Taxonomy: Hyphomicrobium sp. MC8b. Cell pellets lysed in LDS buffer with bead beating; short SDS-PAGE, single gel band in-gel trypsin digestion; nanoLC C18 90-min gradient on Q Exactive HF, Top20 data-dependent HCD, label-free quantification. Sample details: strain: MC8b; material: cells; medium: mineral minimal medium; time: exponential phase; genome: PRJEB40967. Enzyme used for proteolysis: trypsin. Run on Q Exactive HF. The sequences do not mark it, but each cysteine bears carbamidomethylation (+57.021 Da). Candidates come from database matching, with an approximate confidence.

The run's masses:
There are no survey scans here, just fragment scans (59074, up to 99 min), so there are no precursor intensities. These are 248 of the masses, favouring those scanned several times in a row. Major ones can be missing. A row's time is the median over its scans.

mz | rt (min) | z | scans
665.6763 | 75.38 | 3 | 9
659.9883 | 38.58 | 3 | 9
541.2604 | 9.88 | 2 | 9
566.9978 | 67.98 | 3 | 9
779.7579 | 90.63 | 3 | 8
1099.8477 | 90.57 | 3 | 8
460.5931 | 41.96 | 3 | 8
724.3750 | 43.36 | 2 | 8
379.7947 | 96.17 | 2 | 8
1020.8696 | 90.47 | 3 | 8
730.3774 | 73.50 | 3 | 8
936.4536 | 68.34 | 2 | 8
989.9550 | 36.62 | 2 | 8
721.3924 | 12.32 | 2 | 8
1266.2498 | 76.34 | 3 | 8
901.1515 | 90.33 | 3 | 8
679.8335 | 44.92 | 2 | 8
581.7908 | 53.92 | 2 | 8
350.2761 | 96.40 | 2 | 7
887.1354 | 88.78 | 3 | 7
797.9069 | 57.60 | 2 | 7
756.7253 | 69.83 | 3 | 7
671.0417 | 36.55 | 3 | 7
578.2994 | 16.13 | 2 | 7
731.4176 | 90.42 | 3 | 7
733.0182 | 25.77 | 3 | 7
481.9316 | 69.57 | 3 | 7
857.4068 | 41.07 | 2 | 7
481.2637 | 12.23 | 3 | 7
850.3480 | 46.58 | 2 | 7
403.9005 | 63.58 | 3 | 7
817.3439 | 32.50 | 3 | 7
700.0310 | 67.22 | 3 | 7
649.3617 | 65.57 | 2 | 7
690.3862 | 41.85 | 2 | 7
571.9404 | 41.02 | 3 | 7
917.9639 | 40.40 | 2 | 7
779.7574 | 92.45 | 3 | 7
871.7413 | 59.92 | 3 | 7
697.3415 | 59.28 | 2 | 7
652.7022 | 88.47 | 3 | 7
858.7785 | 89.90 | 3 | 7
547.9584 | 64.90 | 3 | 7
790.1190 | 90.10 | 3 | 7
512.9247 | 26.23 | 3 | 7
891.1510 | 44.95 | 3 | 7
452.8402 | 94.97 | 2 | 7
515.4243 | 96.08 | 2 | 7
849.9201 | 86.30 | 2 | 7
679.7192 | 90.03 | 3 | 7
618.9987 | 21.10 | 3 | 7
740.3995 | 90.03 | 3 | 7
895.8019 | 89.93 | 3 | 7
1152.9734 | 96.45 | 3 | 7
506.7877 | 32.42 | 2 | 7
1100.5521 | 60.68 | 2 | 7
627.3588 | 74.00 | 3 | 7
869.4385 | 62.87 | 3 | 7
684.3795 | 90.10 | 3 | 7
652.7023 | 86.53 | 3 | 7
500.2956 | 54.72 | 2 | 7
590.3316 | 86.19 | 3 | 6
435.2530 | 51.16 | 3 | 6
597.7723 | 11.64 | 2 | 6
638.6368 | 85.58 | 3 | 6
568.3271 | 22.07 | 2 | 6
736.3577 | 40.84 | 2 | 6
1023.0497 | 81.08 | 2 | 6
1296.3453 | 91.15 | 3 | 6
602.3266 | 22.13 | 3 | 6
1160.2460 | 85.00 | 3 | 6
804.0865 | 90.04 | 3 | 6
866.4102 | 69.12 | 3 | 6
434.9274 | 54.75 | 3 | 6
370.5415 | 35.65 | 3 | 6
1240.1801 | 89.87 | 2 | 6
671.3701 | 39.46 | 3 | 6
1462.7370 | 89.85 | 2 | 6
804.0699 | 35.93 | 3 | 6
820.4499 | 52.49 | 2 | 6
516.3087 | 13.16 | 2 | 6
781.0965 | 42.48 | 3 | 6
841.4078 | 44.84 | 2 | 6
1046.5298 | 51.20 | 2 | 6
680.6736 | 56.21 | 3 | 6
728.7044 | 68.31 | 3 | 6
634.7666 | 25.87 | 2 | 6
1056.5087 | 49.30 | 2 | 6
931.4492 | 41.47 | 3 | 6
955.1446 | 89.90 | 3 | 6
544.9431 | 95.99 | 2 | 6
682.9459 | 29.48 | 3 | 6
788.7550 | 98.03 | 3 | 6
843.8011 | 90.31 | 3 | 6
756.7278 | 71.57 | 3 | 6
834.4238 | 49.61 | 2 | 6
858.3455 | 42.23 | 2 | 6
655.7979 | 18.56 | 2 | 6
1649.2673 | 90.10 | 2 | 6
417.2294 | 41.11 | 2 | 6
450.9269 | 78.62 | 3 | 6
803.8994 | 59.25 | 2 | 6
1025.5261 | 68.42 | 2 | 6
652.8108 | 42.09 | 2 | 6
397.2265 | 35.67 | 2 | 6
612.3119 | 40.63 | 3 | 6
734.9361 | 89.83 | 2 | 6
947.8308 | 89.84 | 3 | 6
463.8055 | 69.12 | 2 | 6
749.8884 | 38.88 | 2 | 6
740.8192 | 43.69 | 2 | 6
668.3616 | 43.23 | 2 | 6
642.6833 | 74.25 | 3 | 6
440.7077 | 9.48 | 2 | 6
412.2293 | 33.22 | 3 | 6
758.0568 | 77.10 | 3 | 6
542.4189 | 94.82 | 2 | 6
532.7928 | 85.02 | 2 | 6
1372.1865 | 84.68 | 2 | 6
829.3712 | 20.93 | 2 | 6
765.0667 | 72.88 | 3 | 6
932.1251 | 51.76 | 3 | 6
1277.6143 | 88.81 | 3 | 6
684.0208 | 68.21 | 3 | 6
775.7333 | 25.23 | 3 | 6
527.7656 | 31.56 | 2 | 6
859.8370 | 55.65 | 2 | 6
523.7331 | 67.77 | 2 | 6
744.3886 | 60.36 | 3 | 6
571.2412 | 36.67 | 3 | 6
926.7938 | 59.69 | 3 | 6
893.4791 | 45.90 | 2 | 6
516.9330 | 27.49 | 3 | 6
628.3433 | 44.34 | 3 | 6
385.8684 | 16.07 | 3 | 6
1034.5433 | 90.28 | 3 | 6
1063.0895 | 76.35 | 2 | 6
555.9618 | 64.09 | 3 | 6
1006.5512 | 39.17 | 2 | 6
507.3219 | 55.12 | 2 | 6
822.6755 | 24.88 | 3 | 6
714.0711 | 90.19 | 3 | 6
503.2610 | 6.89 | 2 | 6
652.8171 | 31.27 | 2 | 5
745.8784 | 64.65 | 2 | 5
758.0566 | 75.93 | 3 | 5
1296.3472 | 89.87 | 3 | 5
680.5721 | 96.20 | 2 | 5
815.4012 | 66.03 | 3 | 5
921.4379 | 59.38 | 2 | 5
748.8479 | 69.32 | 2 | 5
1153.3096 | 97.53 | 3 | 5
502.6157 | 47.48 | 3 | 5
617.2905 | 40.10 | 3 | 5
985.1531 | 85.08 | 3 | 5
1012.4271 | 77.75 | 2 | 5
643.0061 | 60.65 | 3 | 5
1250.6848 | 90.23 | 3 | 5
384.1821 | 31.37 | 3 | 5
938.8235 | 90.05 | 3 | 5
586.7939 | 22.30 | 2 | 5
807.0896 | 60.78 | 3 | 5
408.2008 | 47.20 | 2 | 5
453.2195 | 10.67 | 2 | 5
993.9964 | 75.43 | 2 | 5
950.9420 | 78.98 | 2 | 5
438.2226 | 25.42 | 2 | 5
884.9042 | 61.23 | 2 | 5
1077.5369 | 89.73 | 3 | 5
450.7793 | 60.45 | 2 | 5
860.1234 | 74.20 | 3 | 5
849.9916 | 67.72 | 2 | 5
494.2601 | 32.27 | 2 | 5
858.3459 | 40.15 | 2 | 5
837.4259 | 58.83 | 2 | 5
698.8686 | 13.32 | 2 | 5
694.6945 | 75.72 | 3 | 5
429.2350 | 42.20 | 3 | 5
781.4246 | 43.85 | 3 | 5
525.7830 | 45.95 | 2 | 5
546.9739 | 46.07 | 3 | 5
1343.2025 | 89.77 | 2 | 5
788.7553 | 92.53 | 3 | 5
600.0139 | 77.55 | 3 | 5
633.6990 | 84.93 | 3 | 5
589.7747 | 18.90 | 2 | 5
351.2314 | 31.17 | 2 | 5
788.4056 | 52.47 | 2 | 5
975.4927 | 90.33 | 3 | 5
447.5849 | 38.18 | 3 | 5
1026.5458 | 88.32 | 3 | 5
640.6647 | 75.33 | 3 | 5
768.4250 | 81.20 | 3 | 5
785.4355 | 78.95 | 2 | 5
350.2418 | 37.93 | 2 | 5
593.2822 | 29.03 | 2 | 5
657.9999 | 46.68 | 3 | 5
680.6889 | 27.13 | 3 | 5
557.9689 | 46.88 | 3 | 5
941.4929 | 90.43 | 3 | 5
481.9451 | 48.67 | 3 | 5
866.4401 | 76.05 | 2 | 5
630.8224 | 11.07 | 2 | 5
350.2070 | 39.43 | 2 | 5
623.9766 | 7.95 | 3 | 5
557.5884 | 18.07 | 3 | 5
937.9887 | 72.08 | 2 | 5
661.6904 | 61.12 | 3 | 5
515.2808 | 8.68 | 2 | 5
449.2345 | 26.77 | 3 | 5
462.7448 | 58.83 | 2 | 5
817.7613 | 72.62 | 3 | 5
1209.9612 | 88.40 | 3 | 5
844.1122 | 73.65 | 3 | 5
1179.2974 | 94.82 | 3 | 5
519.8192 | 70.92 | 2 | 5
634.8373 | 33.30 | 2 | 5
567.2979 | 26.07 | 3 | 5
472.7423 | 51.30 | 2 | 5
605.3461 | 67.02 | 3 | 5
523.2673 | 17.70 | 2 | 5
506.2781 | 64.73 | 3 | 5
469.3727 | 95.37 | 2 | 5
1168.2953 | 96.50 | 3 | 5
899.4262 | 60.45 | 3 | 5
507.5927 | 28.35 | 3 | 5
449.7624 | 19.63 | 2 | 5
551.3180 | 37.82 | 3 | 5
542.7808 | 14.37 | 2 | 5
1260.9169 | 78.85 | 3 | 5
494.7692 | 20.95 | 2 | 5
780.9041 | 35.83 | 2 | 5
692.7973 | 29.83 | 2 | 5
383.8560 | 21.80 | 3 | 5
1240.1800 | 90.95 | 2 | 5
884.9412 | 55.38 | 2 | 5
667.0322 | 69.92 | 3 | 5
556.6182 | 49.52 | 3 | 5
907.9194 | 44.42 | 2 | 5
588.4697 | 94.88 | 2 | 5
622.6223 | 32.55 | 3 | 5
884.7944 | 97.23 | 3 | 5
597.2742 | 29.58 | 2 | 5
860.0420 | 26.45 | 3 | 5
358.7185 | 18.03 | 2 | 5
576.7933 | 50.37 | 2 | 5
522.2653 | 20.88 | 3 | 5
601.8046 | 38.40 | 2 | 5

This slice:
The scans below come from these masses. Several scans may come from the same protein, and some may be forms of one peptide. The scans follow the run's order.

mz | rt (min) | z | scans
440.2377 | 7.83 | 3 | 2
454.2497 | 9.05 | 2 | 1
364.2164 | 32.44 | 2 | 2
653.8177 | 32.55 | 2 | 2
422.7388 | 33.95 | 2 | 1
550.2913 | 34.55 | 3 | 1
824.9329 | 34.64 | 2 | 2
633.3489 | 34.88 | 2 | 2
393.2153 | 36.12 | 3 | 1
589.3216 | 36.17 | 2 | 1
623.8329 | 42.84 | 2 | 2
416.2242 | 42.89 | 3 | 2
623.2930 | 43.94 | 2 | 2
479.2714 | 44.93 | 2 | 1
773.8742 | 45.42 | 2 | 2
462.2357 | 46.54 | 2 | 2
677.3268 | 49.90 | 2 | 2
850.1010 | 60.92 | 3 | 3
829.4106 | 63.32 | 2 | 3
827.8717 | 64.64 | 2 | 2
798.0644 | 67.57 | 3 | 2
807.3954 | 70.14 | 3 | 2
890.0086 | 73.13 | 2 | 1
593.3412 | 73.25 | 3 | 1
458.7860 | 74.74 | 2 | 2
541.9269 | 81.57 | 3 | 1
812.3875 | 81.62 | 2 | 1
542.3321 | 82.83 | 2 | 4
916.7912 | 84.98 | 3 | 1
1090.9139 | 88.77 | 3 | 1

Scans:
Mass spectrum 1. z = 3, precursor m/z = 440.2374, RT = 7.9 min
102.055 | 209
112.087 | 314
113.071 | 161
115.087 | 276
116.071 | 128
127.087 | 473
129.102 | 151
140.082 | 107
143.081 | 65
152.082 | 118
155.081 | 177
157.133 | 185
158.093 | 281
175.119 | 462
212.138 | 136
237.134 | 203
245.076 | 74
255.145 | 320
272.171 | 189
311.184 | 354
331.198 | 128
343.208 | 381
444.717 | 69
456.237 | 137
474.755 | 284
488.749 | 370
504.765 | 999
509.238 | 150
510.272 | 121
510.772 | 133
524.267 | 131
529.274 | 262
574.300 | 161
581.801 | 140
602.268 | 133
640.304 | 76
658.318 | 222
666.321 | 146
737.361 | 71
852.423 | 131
Proposed sequence: GPRPPREGEAPR [99%]
What each peak is:
mz,ion
102.055,immonium E
112.087,immonium R-NH3
127.087,a2
155.081,b2
158.093,y1-NH3
175.119,y1
255.145,y2-NH3
272.171,y2
311.184,b3
331.198,b6^2+
343.208,y3
456.237,y8^2+
488.749,b9^2+
504.765,y9^2+
524.267,b10^2+
529.274,y5
574.300,y10-NH3^2+
640.304,y6-H2O
658.318,y6
666.321,internal-PPREGE

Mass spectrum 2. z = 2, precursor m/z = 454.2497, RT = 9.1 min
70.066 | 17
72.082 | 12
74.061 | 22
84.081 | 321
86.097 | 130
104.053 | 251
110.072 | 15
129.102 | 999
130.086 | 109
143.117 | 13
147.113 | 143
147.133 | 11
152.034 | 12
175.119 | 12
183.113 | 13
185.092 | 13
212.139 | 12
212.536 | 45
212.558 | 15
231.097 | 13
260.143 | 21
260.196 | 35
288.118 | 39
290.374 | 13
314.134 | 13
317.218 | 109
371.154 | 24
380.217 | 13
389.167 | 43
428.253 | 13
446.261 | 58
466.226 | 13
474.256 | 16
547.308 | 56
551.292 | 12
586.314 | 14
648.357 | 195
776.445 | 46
Proposed sequence: MKTTEGLK [99%]
What each peak is:
mz,ion
74.061,immonium T
84.081,immonium K-NH3
86.097,immonium L/I
104.053,immonium M
129.102,y1-H2O
130.086,y1-NH3
147.113,y1
231.097,internal-TE
260.143,b2
260.196,y2
288.118,internal-TEG
317.218,y3
380.217,y7-NH3^2+
389.167,internal-TTEG
428.253,y4-H2O
446.261,y4
547.308,y5
648.357,y6
776.445,y7

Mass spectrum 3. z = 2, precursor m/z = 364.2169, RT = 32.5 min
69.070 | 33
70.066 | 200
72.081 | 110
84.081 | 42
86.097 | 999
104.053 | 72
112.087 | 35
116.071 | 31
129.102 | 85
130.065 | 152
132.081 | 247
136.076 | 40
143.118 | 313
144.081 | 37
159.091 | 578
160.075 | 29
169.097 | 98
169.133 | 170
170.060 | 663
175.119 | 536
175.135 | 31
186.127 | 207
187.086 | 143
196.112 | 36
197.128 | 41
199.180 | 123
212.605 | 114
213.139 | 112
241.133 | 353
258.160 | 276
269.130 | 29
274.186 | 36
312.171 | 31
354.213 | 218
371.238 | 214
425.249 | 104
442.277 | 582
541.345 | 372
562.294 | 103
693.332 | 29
Proposed sequence: no confident match

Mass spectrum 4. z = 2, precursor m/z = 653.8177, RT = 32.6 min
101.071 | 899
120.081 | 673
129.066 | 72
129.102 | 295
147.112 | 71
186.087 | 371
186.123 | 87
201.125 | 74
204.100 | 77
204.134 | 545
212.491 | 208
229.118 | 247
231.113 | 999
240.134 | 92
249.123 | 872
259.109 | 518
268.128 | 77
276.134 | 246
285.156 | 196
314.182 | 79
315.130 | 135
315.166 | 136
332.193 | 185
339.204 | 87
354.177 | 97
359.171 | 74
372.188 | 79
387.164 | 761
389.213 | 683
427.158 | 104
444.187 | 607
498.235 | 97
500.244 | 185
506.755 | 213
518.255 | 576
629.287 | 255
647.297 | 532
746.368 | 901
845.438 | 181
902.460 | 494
Proposed sequence: EFQGVVEEGQGK [99%]
What each peak is:
mz,ion
101.071,immonium Q
120.081,immonium F
129.102,y1-H2O
147.112,y1
186.087,internal-QG
186.123,y2-H2O
201.125,internal-VE-CO
204.134,y2
229.118,internal-VE
249.123,a2
259.109,b2-H2O
276.134,internal-FQ
285.156,internal-QGV
314.182,y3-H2O
315.130,internal-EGQ
315.166,y3-NH3
332.193,y3
372.188,y4-NH3
387.164,b3-H2O
389.213,y4
444.187,b4-H2O
500.244,y5-H2O
506.755,y10-H2O^2+
518.255,y5
629.287,y6-H2O
647.297,y6
746.368,y7
845.438,y8
902.460,y9

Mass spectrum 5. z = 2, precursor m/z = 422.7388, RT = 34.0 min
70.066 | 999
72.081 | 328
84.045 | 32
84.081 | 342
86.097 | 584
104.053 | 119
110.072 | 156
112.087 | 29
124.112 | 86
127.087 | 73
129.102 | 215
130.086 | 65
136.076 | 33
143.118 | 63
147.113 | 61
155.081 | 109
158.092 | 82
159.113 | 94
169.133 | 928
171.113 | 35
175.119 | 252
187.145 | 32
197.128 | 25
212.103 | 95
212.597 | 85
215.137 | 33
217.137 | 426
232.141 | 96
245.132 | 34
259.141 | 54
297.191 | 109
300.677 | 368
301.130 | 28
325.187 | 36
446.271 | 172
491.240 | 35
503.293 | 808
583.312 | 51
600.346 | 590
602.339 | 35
Proposed sequence: LMPGGLTR [75%]; alternatively anything else [25%]
What each peak is:
mz,ion
70.066,immonium P
86.097,immonium L/I
104.053,immonium M
112.087,immonium R-NH3
127.087,internal-PG-CO
143.118,internal-GL-CO
155.081,internal-PG
158.092,y1-NH3
171.113,internal-GL
175.119,y1
187.145,internal-LT-CO
197.128,internal-LT-H2O
212.103,internal-PGG
215.137,internal-LT
217.137,a2
245.132,b2
259.141,y2-NH3
300.677,y6^2+
325.187,internal-PGGL
446.271,y4
503.293,y5
600.346,y6

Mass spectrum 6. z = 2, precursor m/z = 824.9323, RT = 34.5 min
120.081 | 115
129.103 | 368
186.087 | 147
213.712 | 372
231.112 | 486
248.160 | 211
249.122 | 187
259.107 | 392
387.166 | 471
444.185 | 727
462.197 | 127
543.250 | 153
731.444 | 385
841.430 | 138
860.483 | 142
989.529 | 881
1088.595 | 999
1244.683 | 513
Against scan 4, this peptide measures about 342.23 Da heavier. Moved by the same mass: scan 4's y4 to 731.444 (y7 here), y5 to 860.483 (y8 here), y6 to 989.529 (y9 here), y7 to 1088.595 (y10 here), y9 to 1244.683 (y12 here).
Proposed sequence: EFQGVVEEGQGK(me)VTK [80%]; alternatively anything else [20%]
What each peak is:
mz,ion
120.081,immonium F
129.103,y1-H2O
186.087,internal-QG
248.160,y2
249.122,a2
259.107,b2-H2O
387.166,b3-H2O
444.185,b4-H2O
462.197,b4
543.250,b5-H2O
731.444,y7
860.483,y8
989.529,y9
1088.595,y10
1244.683,y12

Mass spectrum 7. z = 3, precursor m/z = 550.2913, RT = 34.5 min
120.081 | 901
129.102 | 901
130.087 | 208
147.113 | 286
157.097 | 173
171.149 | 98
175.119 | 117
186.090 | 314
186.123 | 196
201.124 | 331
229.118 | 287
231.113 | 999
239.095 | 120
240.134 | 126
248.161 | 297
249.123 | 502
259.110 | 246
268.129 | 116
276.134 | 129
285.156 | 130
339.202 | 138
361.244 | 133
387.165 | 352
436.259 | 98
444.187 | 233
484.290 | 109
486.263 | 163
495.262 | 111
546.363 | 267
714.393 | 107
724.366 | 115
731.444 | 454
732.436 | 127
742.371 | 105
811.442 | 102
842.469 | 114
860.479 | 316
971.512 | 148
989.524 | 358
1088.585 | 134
Against scan 4, this peptide measures about 342.23 Da heavier. The peaks in common include that scan's y1. Shifted by that mass: scan 4's y2 to 546.363 (y5 here), y4 to 731.444 (y7 here), y5 to 860.479 (y8 here), y6 to 989.524 (y9 here), y7 to 1088.585 (y10 here).
Proposed sequence: EFQGVVEEGQGK(me)VTK [60%]; alternatively anything else [40%]
What each peak is:
mz,ion
120.081,immonium F
129.102,y1-H2O
130.087,y1-NH3
147.113,y1
157.097,internal-GV
201.124,internal-VT
229.118,internal-VE
248.161,y2
249.123,a2
259.110,b2-H2O
276.134,internal-FQ
285.156,internal-QGV
387.165,b3-H2O
444.187,b4-H2O
486.263,y9-H2O^2+
495.262,y9^2+
546.363,y5
731.444,y7
842.469,y8-H2O
860.479,y8
971.512,y9-H2O
989.524,y9
1088.585,y10

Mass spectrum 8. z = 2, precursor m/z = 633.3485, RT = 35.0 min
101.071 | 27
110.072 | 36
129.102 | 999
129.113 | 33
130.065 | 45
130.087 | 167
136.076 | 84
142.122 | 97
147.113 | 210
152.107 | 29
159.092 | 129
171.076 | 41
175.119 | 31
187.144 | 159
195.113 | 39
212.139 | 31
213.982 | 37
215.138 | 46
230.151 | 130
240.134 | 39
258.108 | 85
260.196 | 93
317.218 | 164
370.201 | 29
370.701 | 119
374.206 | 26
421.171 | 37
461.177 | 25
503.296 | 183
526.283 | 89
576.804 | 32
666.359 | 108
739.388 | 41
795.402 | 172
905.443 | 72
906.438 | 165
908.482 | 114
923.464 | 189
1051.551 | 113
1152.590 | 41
Proposed sequence: ITKQEYWGLK [99%]
What each peak is:
mz,ion
101.071,immonium Q
129.102,y1-H2O
130.087,y1-NH3
136.076,immonium Y
147.113,y1
159.092,immonium W
187.144,a2
212.139,internal-TK-H2O
215.138,b2
230.151,internal-TK
258.108,internal-QE
260.196,y2
317.218,y3
421.171,internal-QEY
503.296,y4
526.283,y8^2+
576.804,y9^2+
666.359,y5
795.402,y6
905.443,y7-H2O
906.438,y7-NH3
923.464,y7
1051.551,y8

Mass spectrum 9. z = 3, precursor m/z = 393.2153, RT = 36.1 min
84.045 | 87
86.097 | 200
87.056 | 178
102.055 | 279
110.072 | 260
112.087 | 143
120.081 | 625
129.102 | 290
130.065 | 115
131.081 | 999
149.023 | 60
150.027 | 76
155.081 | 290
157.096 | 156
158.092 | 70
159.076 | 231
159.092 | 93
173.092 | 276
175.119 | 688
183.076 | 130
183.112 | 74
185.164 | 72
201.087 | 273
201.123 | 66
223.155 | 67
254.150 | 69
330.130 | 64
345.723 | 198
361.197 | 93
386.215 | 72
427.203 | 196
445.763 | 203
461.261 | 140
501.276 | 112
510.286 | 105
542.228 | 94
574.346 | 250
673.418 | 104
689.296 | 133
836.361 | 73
Proposed sequence: SAEAEVLFRR [90%]
What each peak is:
mz,ion
84.045,immonium E-H2O
86.097,immonium L/I
102.055,immonium E
112.087,immonium R-NH3
120.081,immonium F
131.081,a2
158.092,y1-NH3
159.076,b2
173.092,internal-AE-CO
175.119,y1
183.076,internal-AE-H2O
201.087,internal-AE
330.130,internal-EAE
345.723,y5^2+
445.763,y7^2+
461.261,y3-NH3
501.276,y8-H2O^2+
510.286,y8^2+
574.346,y4-NH3
673.418,y5-NH3
Probably co-isolated: SPGVFFDHDR (3+, m/z 392.85): y3 427.203, y4 542.228, y5 689.296, y6 836.361

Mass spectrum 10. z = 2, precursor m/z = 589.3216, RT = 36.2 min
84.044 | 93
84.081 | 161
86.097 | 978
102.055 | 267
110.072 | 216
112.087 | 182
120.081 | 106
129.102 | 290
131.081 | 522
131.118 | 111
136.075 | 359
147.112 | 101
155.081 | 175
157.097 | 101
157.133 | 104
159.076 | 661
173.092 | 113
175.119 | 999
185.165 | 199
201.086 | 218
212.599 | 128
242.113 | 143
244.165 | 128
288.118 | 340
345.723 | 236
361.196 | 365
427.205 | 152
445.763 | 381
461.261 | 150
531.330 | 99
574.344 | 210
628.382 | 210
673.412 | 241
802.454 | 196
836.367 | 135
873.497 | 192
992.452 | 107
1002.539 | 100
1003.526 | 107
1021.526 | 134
Same neutral mass as scan 9, in a different charge state and at about the same time. Recurring here: that scan's b2, y1, y5^2+ and y7^2+.
Proposed sequence: SAEAEVLFRR [90%]
What each peak is:
mz,ion
84.044,immonium E-H2O
86.097,immonium L/I
102.055,immonium E
112.087,immonium R-NH3
120.081,immonium F
131.081,a2
159.076,b2
173.092,internal-AE-CO
175.119,y1
201.086,internal-AE
288.118,b3
345.723,y5^2+
445.763,y7^2+
461.261,y3-NH3
574.344,y4-NH3
673.412,y5-NH3
802.454,y6-NH3
873.497,y7-NH3
1002.539,y8-NH3
1003.526,b9
Probably co-isolated: SPGVFFDHDR (2+, m/z 588.78): b3 242.113, y3 427.205, y6 836.367, y8 992.452

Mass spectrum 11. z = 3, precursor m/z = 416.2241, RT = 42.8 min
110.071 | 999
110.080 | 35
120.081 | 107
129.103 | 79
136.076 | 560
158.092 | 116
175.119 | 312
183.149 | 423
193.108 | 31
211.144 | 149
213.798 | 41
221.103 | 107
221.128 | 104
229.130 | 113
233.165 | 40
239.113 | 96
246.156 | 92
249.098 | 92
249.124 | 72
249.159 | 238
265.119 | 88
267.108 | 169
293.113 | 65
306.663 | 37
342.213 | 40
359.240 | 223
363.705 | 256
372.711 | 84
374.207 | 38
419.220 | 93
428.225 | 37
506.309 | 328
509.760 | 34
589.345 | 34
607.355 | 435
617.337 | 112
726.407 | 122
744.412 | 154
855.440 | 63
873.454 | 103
Proposed sequence: PLYEHTFLAR [99%]
What each peak is:
mz,ion
110.071,immonium H
120.081,immonium F
136.076,immonium Y
158.092,y1-NH3
175.119,y1
183.149,a2
211.144,b2
221.103,internal-HT-H2O
221.128,internal-TF-CO
229.130,y2-NH3
239.113,internal-HT
246.156,y2
249.098,internal-EH-H2O
249.124,internal-TF
265.119,internal-YE-CO
267.108,internal-EH
293.113,internal-YE
342.213,y3-NH3
359.240,y3
363.705,y6-H2O^2+
372.711,y6^2+
374.207,b3
428.225,y7-H2O^2+
506.309,y4
509.760,y8-H2O^2+
589.345,y5-H2O
607.355,y5
726.407,y6-H2O
744.412,y6
855.440,y7-H2O
873.454,y7

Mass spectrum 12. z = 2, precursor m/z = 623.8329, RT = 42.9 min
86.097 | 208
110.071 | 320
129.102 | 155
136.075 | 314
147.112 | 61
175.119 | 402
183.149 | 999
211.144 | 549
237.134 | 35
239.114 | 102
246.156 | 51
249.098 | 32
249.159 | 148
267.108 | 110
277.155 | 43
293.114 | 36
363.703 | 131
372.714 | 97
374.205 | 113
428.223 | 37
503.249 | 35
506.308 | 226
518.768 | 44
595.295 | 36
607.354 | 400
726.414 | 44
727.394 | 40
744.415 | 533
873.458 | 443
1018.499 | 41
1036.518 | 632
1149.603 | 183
The same neutral mass as scan 11, at another charge and at about the same time. Recurring here: that scan's b3, y1, y2, y4, y5, y6, y6^2+ and y7.
Proposed sequence: PLYEHTFLAR [99%]
What each peak is:
mz,ion
86.097,immonium L/I
110.071,immonium H
136.075,immonium Y
175.119,y1
183.149,a2
211.144,b2
239.114,internal-HT
246.156,y2
249.098,internal-EH-H2O
249.159,internal-LY-CO
267.108,internal-EH
277.155,internal-LY
293.114,internal-YE
363.703,y6-H2O^2+
372.714,y6^2+
374.205,b3
428.223,y7-H2O^2+
503.249,b4
506.308,y4
518.768,y8^2+
607.354,y5
727.394,y6-NH3
744.415,y6
873.458,y7
1018.499,y8-H2O
1036.518,y8
1149.603,y9

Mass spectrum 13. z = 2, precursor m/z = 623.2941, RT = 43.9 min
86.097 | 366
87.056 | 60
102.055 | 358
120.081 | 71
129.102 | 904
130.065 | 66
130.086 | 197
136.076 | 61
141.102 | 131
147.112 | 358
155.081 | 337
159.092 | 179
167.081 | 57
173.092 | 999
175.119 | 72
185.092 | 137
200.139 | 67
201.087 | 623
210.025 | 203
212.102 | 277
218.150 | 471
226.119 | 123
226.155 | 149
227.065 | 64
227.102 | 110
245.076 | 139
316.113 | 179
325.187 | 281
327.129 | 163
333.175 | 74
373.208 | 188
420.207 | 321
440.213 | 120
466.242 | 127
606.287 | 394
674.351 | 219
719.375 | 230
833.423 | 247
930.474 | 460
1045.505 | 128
Proposed sequence: AEDPNLWSDAK [99%]
What each peak is:
mz,ion
86.097,immonium L/I
87.056,immonium N
102.055,immonium E
129.102,y1-H2O
130.086,y1-NH3
147.112,y1
159.092,immonium W
173.092,a2
200.139,y2-H2O
201.087,b2
212.102,internal-PN
218.150,y2
227.065,internal-ED-H2O
245.076,internal-ED
316.113,b3
325.187,internal-PNL
327.129,internal-DPN
333.175,y3
420.207,y4
440.213,internal-DPNL
606.287,y5
719.375,y6
833.423,y7
930.474,y8
1045.505,y9

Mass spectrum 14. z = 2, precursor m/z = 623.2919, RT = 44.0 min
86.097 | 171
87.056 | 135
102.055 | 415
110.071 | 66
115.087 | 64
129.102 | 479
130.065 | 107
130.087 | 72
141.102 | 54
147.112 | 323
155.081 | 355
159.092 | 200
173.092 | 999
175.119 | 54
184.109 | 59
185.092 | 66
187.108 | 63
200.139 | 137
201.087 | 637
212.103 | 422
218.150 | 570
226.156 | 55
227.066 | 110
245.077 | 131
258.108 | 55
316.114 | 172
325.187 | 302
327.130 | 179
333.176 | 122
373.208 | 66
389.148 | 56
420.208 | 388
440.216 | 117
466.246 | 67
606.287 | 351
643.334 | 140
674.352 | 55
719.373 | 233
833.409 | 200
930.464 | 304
Same precursor as scan 13 and at about the same time. The peaks in common include scan 13's y1, y2, y3, y4, y5, y6, y7 and y8.
Proposed sequence: AEDPNLWSDAK [99%]
What each peak is:
mz,ion
86.097,immonium L/I
87.056,immonium N
102.055,immonium E
129.102,y1-H2O
130.087,y1-NH3
147.112,y1
159.092,immonium W
173.092,a2
184.109,internal-PN-CO
200.139,y2-H2O
201.087,b2
212.103,internal-PN
218.150,y2
227.066,internal-ED-H2O
245.077,internal-ED
316.114,b3
325.187,internal-PNL
327.130,internal-DPN
333.176,y3
389.148,internal-WSD
420.208,y4
440.216,internal-DPNL
606.287,y5
719.373,y6
833.409,y7
930.464,y8

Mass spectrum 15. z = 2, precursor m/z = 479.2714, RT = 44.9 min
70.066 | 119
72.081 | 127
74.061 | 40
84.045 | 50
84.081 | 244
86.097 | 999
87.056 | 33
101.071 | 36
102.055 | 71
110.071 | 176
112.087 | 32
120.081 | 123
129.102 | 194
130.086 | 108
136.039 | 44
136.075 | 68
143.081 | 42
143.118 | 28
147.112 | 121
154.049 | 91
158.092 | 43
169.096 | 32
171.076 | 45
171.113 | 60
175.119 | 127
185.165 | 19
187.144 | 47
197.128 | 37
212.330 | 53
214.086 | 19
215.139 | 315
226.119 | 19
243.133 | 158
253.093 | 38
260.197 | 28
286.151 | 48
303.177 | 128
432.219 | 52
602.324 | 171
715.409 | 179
Proposed sequence: LELGIEQR [99%]
What each peak is:
mz,ion
84.045,immonium E-H2O
86.097,immonium L/I
101.071,immonium Q
102.055,immonium E
112.087,immonium R-NH3
143.118,internal-LG-CO
158.092,y1-NH3
171.113,internal-LG
175.119,y1
215.139,a2
243.133,b2
286.151,y2-NH3
303.177,y2
432.219,y3
602.324,y5
715.409,y6

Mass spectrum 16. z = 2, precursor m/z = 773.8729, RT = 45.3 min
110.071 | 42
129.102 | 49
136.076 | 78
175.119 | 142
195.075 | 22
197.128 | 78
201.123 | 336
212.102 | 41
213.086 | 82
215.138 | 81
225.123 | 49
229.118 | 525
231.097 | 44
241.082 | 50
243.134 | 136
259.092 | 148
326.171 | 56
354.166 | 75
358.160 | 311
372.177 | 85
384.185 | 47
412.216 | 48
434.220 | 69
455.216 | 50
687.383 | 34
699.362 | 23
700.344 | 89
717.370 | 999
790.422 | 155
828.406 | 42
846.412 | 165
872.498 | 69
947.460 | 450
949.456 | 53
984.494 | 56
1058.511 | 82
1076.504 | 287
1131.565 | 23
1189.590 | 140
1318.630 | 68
Proposed sequence: unknown

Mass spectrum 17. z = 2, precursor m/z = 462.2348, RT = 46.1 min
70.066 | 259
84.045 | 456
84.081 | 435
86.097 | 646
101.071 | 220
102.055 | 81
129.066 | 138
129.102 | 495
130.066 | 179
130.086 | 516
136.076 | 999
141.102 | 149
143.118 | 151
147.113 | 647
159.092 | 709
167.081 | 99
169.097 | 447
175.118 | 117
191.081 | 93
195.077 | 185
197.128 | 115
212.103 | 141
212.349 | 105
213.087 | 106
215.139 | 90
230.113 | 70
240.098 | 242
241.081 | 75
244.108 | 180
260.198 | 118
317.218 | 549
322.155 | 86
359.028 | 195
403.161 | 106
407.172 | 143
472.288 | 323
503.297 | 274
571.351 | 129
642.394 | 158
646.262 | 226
Against scan 8, the neutral mass is about 342.23 Da lighter. Recurring here: scan 8's y1, y2, y3 and y4.
Proposed sequence: QEYWGLK [98%]
What each peak is:
mz,ion
84.045,immonium E-H2O
84.081,immonium K-NH3
86.097,immonium L/I
101.071,a1
102.055,immonium E
129.102,y1-H2O
130.086,y1-NH3
136.076,immonium Y
147.113,y1
159.092,immonium W
230.113,a2
240.098,b2-H2O
241.081,b2-NH3
244.108,internal-WG
260.198,y2
317.218,y3
403.161,b3-H2O
407.172,internal-YWG
503.297,y4
646.262,b5-H2O

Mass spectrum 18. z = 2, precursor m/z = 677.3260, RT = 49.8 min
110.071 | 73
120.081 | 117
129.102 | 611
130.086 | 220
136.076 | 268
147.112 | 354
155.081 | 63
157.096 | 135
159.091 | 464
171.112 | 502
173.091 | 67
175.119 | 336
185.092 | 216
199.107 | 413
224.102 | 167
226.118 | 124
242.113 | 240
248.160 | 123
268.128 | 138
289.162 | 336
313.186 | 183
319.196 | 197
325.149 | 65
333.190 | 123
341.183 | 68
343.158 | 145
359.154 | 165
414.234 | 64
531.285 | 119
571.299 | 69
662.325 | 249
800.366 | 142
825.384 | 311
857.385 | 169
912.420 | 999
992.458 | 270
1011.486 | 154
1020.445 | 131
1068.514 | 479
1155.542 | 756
Proposed sequence: TPSGVSYMLENR [65%]; alternatively TPSGVSYMIENR [30%]
I/L variants: identical fragment masses.
What each peak is (best match):
mz,ion
129.102,internal-GV-CO
136.076,immonium Y
157.096,internal-GV
171.112,a2
175.119,y1
185.092,internal-PS
199.107,b2
224.102,internal-PSG-H2O
242.113,internal-PSG
268.128,b3-H2O
289.162,y2
325.149,b4-H2O
343.158,b4
531.285,y4
662.325,y5
825.384,y6
912.420,y7
1011.486,y8
1068.514,y9
1155.542,y10

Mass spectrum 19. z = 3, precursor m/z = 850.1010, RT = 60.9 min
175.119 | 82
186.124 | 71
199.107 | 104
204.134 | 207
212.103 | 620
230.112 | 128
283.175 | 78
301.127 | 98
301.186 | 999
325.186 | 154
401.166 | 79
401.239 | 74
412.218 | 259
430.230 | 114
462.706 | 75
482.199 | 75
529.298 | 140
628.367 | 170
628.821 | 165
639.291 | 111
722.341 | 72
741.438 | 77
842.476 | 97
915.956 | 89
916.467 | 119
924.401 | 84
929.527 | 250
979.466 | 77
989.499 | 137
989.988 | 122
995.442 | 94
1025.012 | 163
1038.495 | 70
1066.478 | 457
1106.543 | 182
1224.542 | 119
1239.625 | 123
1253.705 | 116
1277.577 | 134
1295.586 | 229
Proposed sequence: not identified

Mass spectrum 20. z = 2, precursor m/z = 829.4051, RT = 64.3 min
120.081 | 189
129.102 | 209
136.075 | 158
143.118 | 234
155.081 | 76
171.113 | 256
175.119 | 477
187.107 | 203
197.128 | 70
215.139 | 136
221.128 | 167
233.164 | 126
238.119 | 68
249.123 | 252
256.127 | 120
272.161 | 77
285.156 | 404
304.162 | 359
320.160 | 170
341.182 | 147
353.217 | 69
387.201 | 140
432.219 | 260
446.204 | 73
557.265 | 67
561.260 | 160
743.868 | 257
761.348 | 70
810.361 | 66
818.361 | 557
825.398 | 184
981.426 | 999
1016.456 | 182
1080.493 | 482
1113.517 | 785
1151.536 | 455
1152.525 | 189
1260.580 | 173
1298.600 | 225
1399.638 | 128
Proposed sequence: SGITFAVYGAEEAGER at M+1 [90%]
What each peak is:
mz,ion
120.081,immonium F
136.075,immonium Y
143.118,internal-GI-CO
171.113,internal-GI
175.119,y1
197.128,internal-IT-H2O
215.139,internal-IT
221.128,internal-TF-CO
249.123,internal-TF
272.161,internal-GIT
304.162,y2
320.160,internal-TFA
341.182,b4-H2O
432.219,y4
561.260,y5
761.348,y7
818.361,y8
981.426,y9
1080.493,y10
1151.536,y11
1298.600,y12
1399.638,y13

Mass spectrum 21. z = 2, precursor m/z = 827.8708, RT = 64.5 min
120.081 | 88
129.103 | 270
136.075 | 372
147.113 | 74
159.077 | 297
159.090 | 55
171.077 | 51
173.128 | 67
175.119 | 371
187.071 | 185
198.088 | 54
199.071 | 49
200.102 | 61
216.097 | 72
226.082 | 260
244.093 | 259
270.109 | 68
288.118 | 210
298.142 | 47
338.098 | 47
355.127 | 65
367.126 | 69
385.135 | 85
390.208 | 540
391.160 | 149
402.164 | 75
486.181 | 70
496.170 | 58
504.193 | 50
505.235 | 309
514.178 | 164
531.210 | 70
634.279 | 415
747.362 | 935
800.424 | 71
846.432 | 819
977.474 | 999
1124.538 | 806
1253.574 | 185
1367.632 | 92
Proposed sequence: TGENEFMVLEDNTR [99%]
What each peak is:
mz,ion
120.081,immonium F
159.077,b2
175.119,y1
187.071,internal-GE
198.088,internal-NT-H2O
216.097,internal-NT
226.082,internal-EN-H2O
244.093,internal-EN
270.109,b3-H2O
288.118,b3
385.135,b4-NH3
390.208,y3
391.160,internal-NEF
402.164,b4
505.235,y4
514.178,b5-NH3
531.210,b5
634.279,y5
747.362,y6
846.432,y7
977.474,y8
1124.538,y9
1253.574,y10
1367.632,y11

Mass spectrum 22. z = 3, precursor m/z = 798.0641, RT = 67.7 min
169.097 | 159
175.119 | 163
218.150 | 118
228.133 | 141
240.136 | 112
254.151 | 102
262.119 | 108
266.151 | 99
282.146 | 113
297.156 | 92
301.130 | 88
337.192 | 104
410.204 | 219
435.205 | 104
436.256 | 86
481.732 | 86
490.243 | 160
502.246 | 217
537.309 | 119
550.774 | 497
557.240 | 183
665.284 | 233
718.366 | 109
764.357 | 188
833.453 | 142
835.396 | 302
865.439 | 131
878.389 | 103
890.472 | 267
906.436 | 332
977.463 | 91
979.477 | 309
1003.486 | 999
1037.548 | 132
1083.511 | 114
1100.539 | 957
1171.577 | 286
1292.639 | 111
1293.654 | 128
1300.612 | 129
Proposed sequence: no reliable match

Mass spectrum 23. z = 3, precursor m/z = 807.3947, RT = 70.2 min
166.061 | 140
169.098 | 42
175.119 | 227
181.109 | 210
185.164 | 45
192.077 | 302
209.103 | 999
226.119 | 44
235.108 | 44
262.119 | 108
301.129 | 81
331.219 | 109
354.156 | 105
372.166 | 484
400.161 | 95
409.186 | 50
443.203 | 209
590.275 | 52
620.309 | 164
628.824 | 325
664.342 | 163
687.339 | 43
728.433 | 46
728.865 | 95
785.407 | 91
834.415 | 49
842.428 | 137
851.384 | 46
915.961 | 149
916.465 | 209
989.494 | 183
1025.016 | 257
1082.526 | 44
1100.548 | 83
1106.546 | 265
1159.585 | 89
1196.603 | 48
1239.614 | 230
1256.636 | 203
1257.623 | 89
Proposed sequence: none found

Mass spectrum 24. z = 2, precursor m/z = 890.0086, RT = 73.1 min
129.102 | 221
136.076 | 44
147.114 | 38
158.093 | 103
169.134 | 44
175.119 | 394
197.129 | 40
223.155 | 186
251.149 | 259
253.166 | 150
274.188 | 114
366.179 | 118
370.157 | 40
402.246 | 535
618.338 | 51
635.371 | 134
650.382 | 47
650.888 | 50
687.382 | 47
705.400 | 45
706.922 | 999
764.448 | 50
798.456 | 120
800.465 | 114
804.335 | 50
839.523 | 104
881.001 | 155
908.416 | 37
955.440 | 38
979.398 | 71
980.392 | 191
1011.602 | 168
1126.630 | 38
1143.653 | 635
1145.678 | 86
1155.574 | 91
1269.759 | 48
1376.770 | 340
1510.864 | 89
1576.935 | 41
Proposed sequence: HLDLRPFVLIGDQVR at M+1 [99%]
What each peak is:
mz,ion
158.093,y1-NH3
175.119,y1
223.155,a2
251.149,b2
274.188,y2
366.179,b3
402.246,y3
618.338,b5-NH3
635.371,b5
650.382,y11^2+
650.888,y11^2+ iso1
687.382,y6
706.922,y12^2+
764.448,y13^2+
800.465,y7
881.001,precursor-NH3^2+
1126.630,y10-NH3
1143.653,y10
1376.770,b12
1510.864,y13-NH3

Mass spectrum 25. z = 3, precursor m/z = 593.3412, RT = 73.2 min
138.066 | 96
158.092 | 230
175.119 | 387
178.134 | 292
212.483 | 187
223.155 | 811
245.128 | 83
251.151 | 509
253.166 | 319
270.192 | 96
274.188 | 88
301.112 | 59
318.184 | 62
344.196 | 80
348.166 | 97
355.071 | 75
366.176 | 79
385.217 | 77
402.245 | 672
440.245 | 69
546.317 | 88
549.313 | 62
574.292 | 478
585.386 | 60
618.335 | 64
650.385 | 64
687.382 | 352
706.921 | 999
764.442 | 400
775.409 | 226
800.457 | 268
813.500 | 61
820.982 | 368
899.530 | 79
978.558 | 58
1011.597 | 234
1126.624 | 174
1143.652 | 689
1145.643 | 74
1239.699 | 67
Proposed sequence: HLDLRPFVLIGDQVR [99%]
What each peak is:
mz,ion
158.092,y1-NH3
175.119,y1
223.155,a2
245.128,internal-PF
251.151,b2
270.192,internal-LR
274.188,y2
301.112,internal-GDQ
318.184,b5^2+
344.196,y6^2+
348.166,b3-H2O
366.176,b3
385.217,y3-NH3
402.245,y3
440.245,b7^2+
546.317,b9^2+
574.292,y5
618.335,b5-NH3
650.385,y11^2+
687.382,y6
706.921,y12^2+
764.442,y13^2+
800.457,y7
820.982,y14^2+
899.530,y8
978.558,b8
1126.624,y10-NH3
1143.652,y10

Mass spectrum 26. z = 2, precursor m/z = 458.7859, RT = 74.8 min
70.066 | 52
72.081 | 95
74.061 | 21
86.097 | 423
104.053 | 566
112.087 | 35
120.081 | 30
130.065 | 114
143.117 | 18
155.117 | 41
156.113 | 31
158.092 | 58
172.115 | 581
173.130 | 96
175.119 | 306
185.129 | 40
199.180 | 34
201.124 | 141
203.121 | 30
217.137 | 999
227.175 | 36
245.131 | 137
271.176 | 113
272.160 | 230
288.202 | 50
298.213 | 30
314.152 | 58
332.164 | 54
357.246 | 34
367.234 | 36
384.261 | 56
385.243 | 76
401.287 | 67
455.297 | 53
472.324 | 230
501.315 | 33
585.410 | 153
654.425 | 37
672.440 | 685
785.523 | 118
Proposed sequence: MLSLALLR [99%]
What each peak is:
mz,ion
86.097,immonium L/I
104.053,immonium M
112.087,immonium R-NH3
158.092,y1-NH3
173.130,internal-LS-CO
175.119,y1
185.129,internal-LA
199.180,internal-LL-CO
201.124,internal-LS
217.137,a2
227.175,internal-LL
245.131,b2
271.176,y2-NH3
272.160,internal-SLA
288.202,y2
298.213,internal-LAL
314.152,b3-H2O
332.164,b3
384.261,y3-NH3
385.243,internal-LSLA
401.287,y3
455.297,y4-NH3
472.324,y4
585.410,y5
654.425,y6-H2O
672.440,y6
785.523,y7

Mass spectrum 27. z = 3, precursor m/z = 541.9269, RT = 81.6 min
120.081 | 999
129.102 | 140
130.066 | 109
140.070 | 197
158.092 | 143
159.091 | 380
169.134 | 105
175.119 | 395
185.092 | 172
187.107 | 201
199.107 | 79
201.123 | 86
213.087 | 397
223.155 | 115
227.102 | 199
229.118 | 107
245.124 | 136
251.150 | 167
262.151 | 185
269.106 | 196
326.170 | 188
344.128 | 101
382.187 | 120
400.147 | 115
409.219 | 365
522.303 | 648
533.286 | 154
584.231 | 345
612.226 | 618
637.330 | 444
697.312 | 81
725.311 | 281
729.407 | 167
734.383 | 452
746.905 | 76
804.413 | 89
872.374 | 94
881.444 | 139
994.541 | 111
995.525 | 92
Proposed sequence: ETMMHLFPDLFSR [99%]
What each peak is:
mz,ion
120.081,immonium F
158.092,y1-NH3
175.119,y1
201.123,internal-DL-CO
213.087,b2-H2O
223.155,internal-HL-CO
229.118,internal-DL
245.124,y2-NH3
251.150,internal-HL
262.151,y2
269.106,internal-MH
326.170,internal-PDL
344.128,b3-H2O
400.147,internal-MMH
409.219,y3
522.303,y4
612.226,b5-H2O
637.330,y5
725.311,b6-H2O
734.383,y6
872.374,b7-H2O
881.444,y7
994.541,y8

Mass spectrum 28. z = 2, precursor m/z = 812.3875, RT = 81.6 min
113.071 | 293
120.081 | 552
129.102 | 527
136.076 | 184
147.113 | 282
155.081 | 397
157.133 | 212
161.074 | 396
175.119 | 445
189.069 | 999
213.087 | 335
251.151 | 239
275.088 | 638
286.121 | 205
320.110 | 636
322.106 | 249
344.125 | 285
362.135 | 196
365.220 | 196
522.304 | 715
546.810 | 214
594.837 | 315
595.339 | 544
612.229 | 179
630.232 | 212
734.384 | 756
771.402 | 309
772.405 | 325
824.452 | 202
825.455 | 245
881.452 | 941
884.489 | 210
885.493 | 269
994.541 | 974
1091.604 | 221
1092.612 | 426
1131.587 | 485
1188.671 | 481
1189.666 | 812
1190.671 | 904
Same neutral mass as scan 27, in a different charge state and at about the same time. Recurring here: scan 27's y1, y4, y6, y7 and y8.
Proposed sequence: ETMMHLFPDLFSR [99%]
What each peak is:
mz,ion
120.081,immonium F
175.119,y1
213.087,b2-H2O
344.125,b3-H2O
362.135,b3
522.304,y4
612.229,b5-H2O
630.232,b5
734.384,y6
881.452,y7
994.541,y8
1131.587,y9

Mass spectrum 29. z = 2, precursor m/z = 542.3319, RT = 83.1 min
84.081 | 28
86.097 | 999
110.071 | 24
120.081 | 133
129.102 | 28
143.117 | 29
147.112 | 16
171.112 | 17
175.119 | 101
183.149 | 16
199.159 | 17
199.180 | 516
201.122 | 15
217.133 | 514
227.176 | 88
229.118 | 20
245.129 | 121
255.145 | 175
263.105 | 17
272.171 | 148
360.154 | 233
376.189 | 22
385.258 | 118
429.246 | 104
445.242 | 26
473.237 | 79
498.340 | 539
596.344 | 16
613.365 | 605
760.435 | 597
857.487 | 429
Proposed sequence: LIPFDILPR [99%]
What each peak is:
mz,ion
86.097,immonium L/I
120.081,immonium F
175.119,y1
199.180,a2
201.122,internal-DI-CO
217.133,internal-PF-CO
227.176,b2
229.118,internal-DI
245.129,internal-PF
255.145,y2-NH3
263.105,internal-FD
272.171,y2
360.154,internal-PFD
376.189,internal-FDI
385.258,y3
429.246,y7^2+
473.237,internal-IPFD
498.340,y4
596.344,y5-NH3
613.365,y5
760.435,y6
857.487,y7

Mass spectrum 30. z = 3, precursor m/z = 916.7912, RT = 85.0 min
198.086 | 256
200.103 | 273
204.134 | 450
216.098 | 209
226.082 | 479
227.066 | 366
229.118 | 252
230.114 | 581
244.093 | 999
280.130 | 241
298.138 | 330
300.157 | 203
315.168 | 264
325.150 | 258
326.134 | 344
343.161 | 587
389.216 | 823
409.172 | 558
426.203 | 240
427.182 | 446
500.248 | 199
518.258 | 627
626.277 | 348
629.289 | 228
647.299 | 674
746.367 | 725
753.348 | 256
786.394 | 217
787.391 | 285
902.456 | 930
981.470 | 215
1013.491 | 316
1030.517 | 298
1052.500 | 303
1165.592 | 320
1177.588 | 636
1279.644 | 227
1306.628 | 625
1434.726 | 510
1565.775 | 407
Compared with scan 4, this peptide measures about 1441.73 Da heavier. The peaks in common include that scan's y2, y4, y5, y6, y7 and y9.
Proposed sequence: QDVTQAQVEALMKEFQGVVEEGQGK [99%]
What each peak is:
mz,ion
200.103,internal-QA
204.134,y2
216.098,a2
226.082,b2-H2O
227.066,b2-NH3
229.118,internal-VE
230.114,internal-TQ
244.093,b2
300.157,internal-VEA
315.168,a3
325.150,b3-H2O
326.134,b3-NH3
343.161,b3
389.216,y4
426.203,b4-H2O
427.182,b4-NH3
500.248,y5-H2O
518.258,y5
626.277,b6-NH3
629.289,y6-H2O
647.299,y6
746.367,y7
753.348,b7-H2O
786.394,b14^2+
902.456,y9
981.470,b9-H2O
1013.491,y10-NH3
1030.517,y10
1052.500,b10-H2O
1165.592,b11-H2O
1177.588,y11
1306.628,y12
1434.726,y13
1565.775,y14

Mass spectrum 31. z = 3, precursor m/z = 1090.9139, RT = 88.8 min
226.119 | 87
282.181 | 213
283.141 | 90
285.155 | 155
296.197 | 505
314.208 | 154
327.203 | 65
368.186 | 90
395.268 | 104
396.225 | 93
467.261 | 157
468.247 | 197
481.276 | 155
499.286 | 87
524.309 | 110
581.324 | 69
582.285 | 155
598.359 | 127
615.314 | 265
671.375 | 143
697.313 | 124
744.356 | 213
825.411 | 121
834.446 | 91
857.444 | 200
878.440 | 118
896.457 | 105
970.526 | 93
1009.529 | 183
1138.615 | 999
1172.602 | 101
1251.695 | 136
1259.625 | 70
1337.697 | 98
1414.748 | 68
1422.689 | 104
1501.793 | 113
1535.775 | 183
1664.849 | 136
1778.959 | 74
Proposed sequence: VTIVNAPGAGIADDKAIYSYIPAIIEFYTGK [90%]
What each peak is:
mz,ion
226.119,internal-APG
282.181,internal-IPA
283.141,internal-NAP
285.155,internal-VNA
296.197,b3-H2O
314.208,b3
327.203,internal-IVN
395.268,b4-H2O
396.225,internal-PGAGI
467.261,internal-PGAGIA
468.247,y4
524.309,internal-PAIIE
581.324,b6-NH3
598.359,b6
615.314,y5
671.375,internal-PAIIEF
744.356,y6
857.444,y7
970.526,y8
1138.615,y10
1251.695,y11
1414.748,y12
1501.793,y13
1664.849,y14

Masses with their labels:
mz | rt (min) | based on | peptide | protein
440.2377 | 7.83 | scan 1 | GPRPPREGEAPR | a variant or close relative of rpsF
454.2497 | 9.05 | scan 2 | MKTTEGLK | Uncharacterized conserved protein, circularly permuted ATPgrasp superfamily (A0A1I7NRK5)
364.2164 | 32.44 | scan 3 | not assigned | -
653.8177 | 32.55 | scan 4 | EFQGVVEEGQGK | rpsF
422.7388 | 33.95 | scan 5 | LMPGGLTR (uncertain) | Uncharacterized conserved protein, circularly permuted ATPgrasp superfamily (A0A1I7NRK5), if the peptide is right
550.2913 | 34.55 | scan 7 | EFQGVVEEGQGK(me)VTK (uncertain) | rpsF, if the peptide is right
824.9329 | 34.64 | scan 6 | EFQGVVEEGQGK(me)VTK (uncertain) | rpsF, if the peptide is right
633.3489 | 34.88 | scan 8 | ITKQEYWGLK | a variant or close relative of rpsF
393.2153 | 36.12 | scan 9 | SAEAEVLFRR | Uncharacterized conserved protein, circularly permuted ATPgrasp superfamily (A0A1I7NRK5)
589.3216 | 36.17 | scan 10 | SAEAEVLFRR | Uncharacterized conserved protein, circularly permuted ATPgrasp superfamily (A0A1I7NRK5)
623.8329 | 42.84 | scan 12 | PLYEHTFLAR | rpsF
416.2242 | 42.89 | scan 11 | PLYEHTFLAR | rpsF
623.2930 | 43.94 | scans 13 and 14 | AEDPNLWSDAK | -
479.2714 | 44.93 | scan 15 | LELGIEQR | Uncharacterized conserved protein, circularly permuted ATPgrasp superfamily (A0A1I7NRK5)
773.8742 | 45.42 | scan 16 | not assigned | -
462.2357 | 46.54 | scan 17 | QEYWGLK | rpsF
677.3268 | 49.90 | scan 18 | TPSGVSYMLENR (I or L uncertain) | Uncharacterized conserved protein, circularly permuted ATPgrasp superfamily (A0A1I7NRK5)
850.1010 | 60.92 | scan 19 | not assigned | -
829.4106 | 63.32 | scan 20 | SGITFAVYGAEEAGER at M+1 | Uncharacterized conserved protein, circularly permuted ATPgrasp superfamily (A0A1I7NRK5)
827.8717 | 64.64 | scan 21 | TGENEFMVLEDNTR | Uncharacterized conserved protein, circularly permuted ATPgrasp superfamily (A0A1I7NRK5)
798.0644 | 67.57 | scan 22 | not assigned | -
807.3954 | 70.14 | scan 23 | not assigned | -
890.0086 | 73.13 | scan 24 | HLDLRPFVLIGDQVR at M+1 | Uncharacterized conserved protein, circularly permuted ATPgrasp superfamily (A0A1I7NRK5)
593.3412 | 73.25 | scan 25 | HLDLRPFVLIGDQVR | Uncharacterized conserved protein, circularly permuted ATPgrasp superfamily (A0A1I7NRK5)
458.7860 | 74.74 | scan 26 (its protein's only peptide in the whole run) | MLSLALLR | Phosphohistidine phosphatase (A0A1I7NW42) (rests on one peptide)
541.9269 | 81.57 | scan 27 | ETMMHLFPDLFSR | Uncharacterized conserved protein, circularly permuted ATPgrasp superfamily (A0A1I7NRK5)
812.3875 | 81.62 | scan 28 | ETMMHLFPDLFSR | Uncharacterized conserved protein, circularly permuted ATPgrasp superfamily (A0A1I7NRK5)
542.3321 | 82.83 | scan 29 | LIPFDILPR | Uncharacterized conserved protein, circularly permuted ATPgrasp superfamily (A0A1I7NRK5)
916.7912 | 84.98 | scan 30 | QDVTQAQVEALMKEFQGVVEEGQGK | rpsF
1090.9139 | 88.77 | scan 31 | VTIVNAPGAGIADDKAIYSYIPAIIEFYTGK | Uncharacterized conserved protein, circularly permuted ATPgrasp superfamily (A0A1I7NRK5)

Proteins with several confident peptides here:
- Scans 1, 4, 8, 11, 12, 17 and 30: 6 peptides of Small ribosomal subunit protein bS6 (rpsF, N0B683, Hyphomicrobium denitrificans) or of its close relatives. Scans 6 and 7 may belong here too.
- Scans 2, 9, 10, 15, 18, 20, 21, 24, 25, 27, 28, 29 and 31: 10 peptides of Uncharacterized conserved protein, circularly permuted ATPgrasp superfamily (SAMN04488557_3098, A0A1I7NRK5, Hyphomicrobium facile). These scans cover residues 38-72, 82-89, 148-186, 258-265, 304-334 and 423-437 of its 471 residues. Scan 5 may belong here too.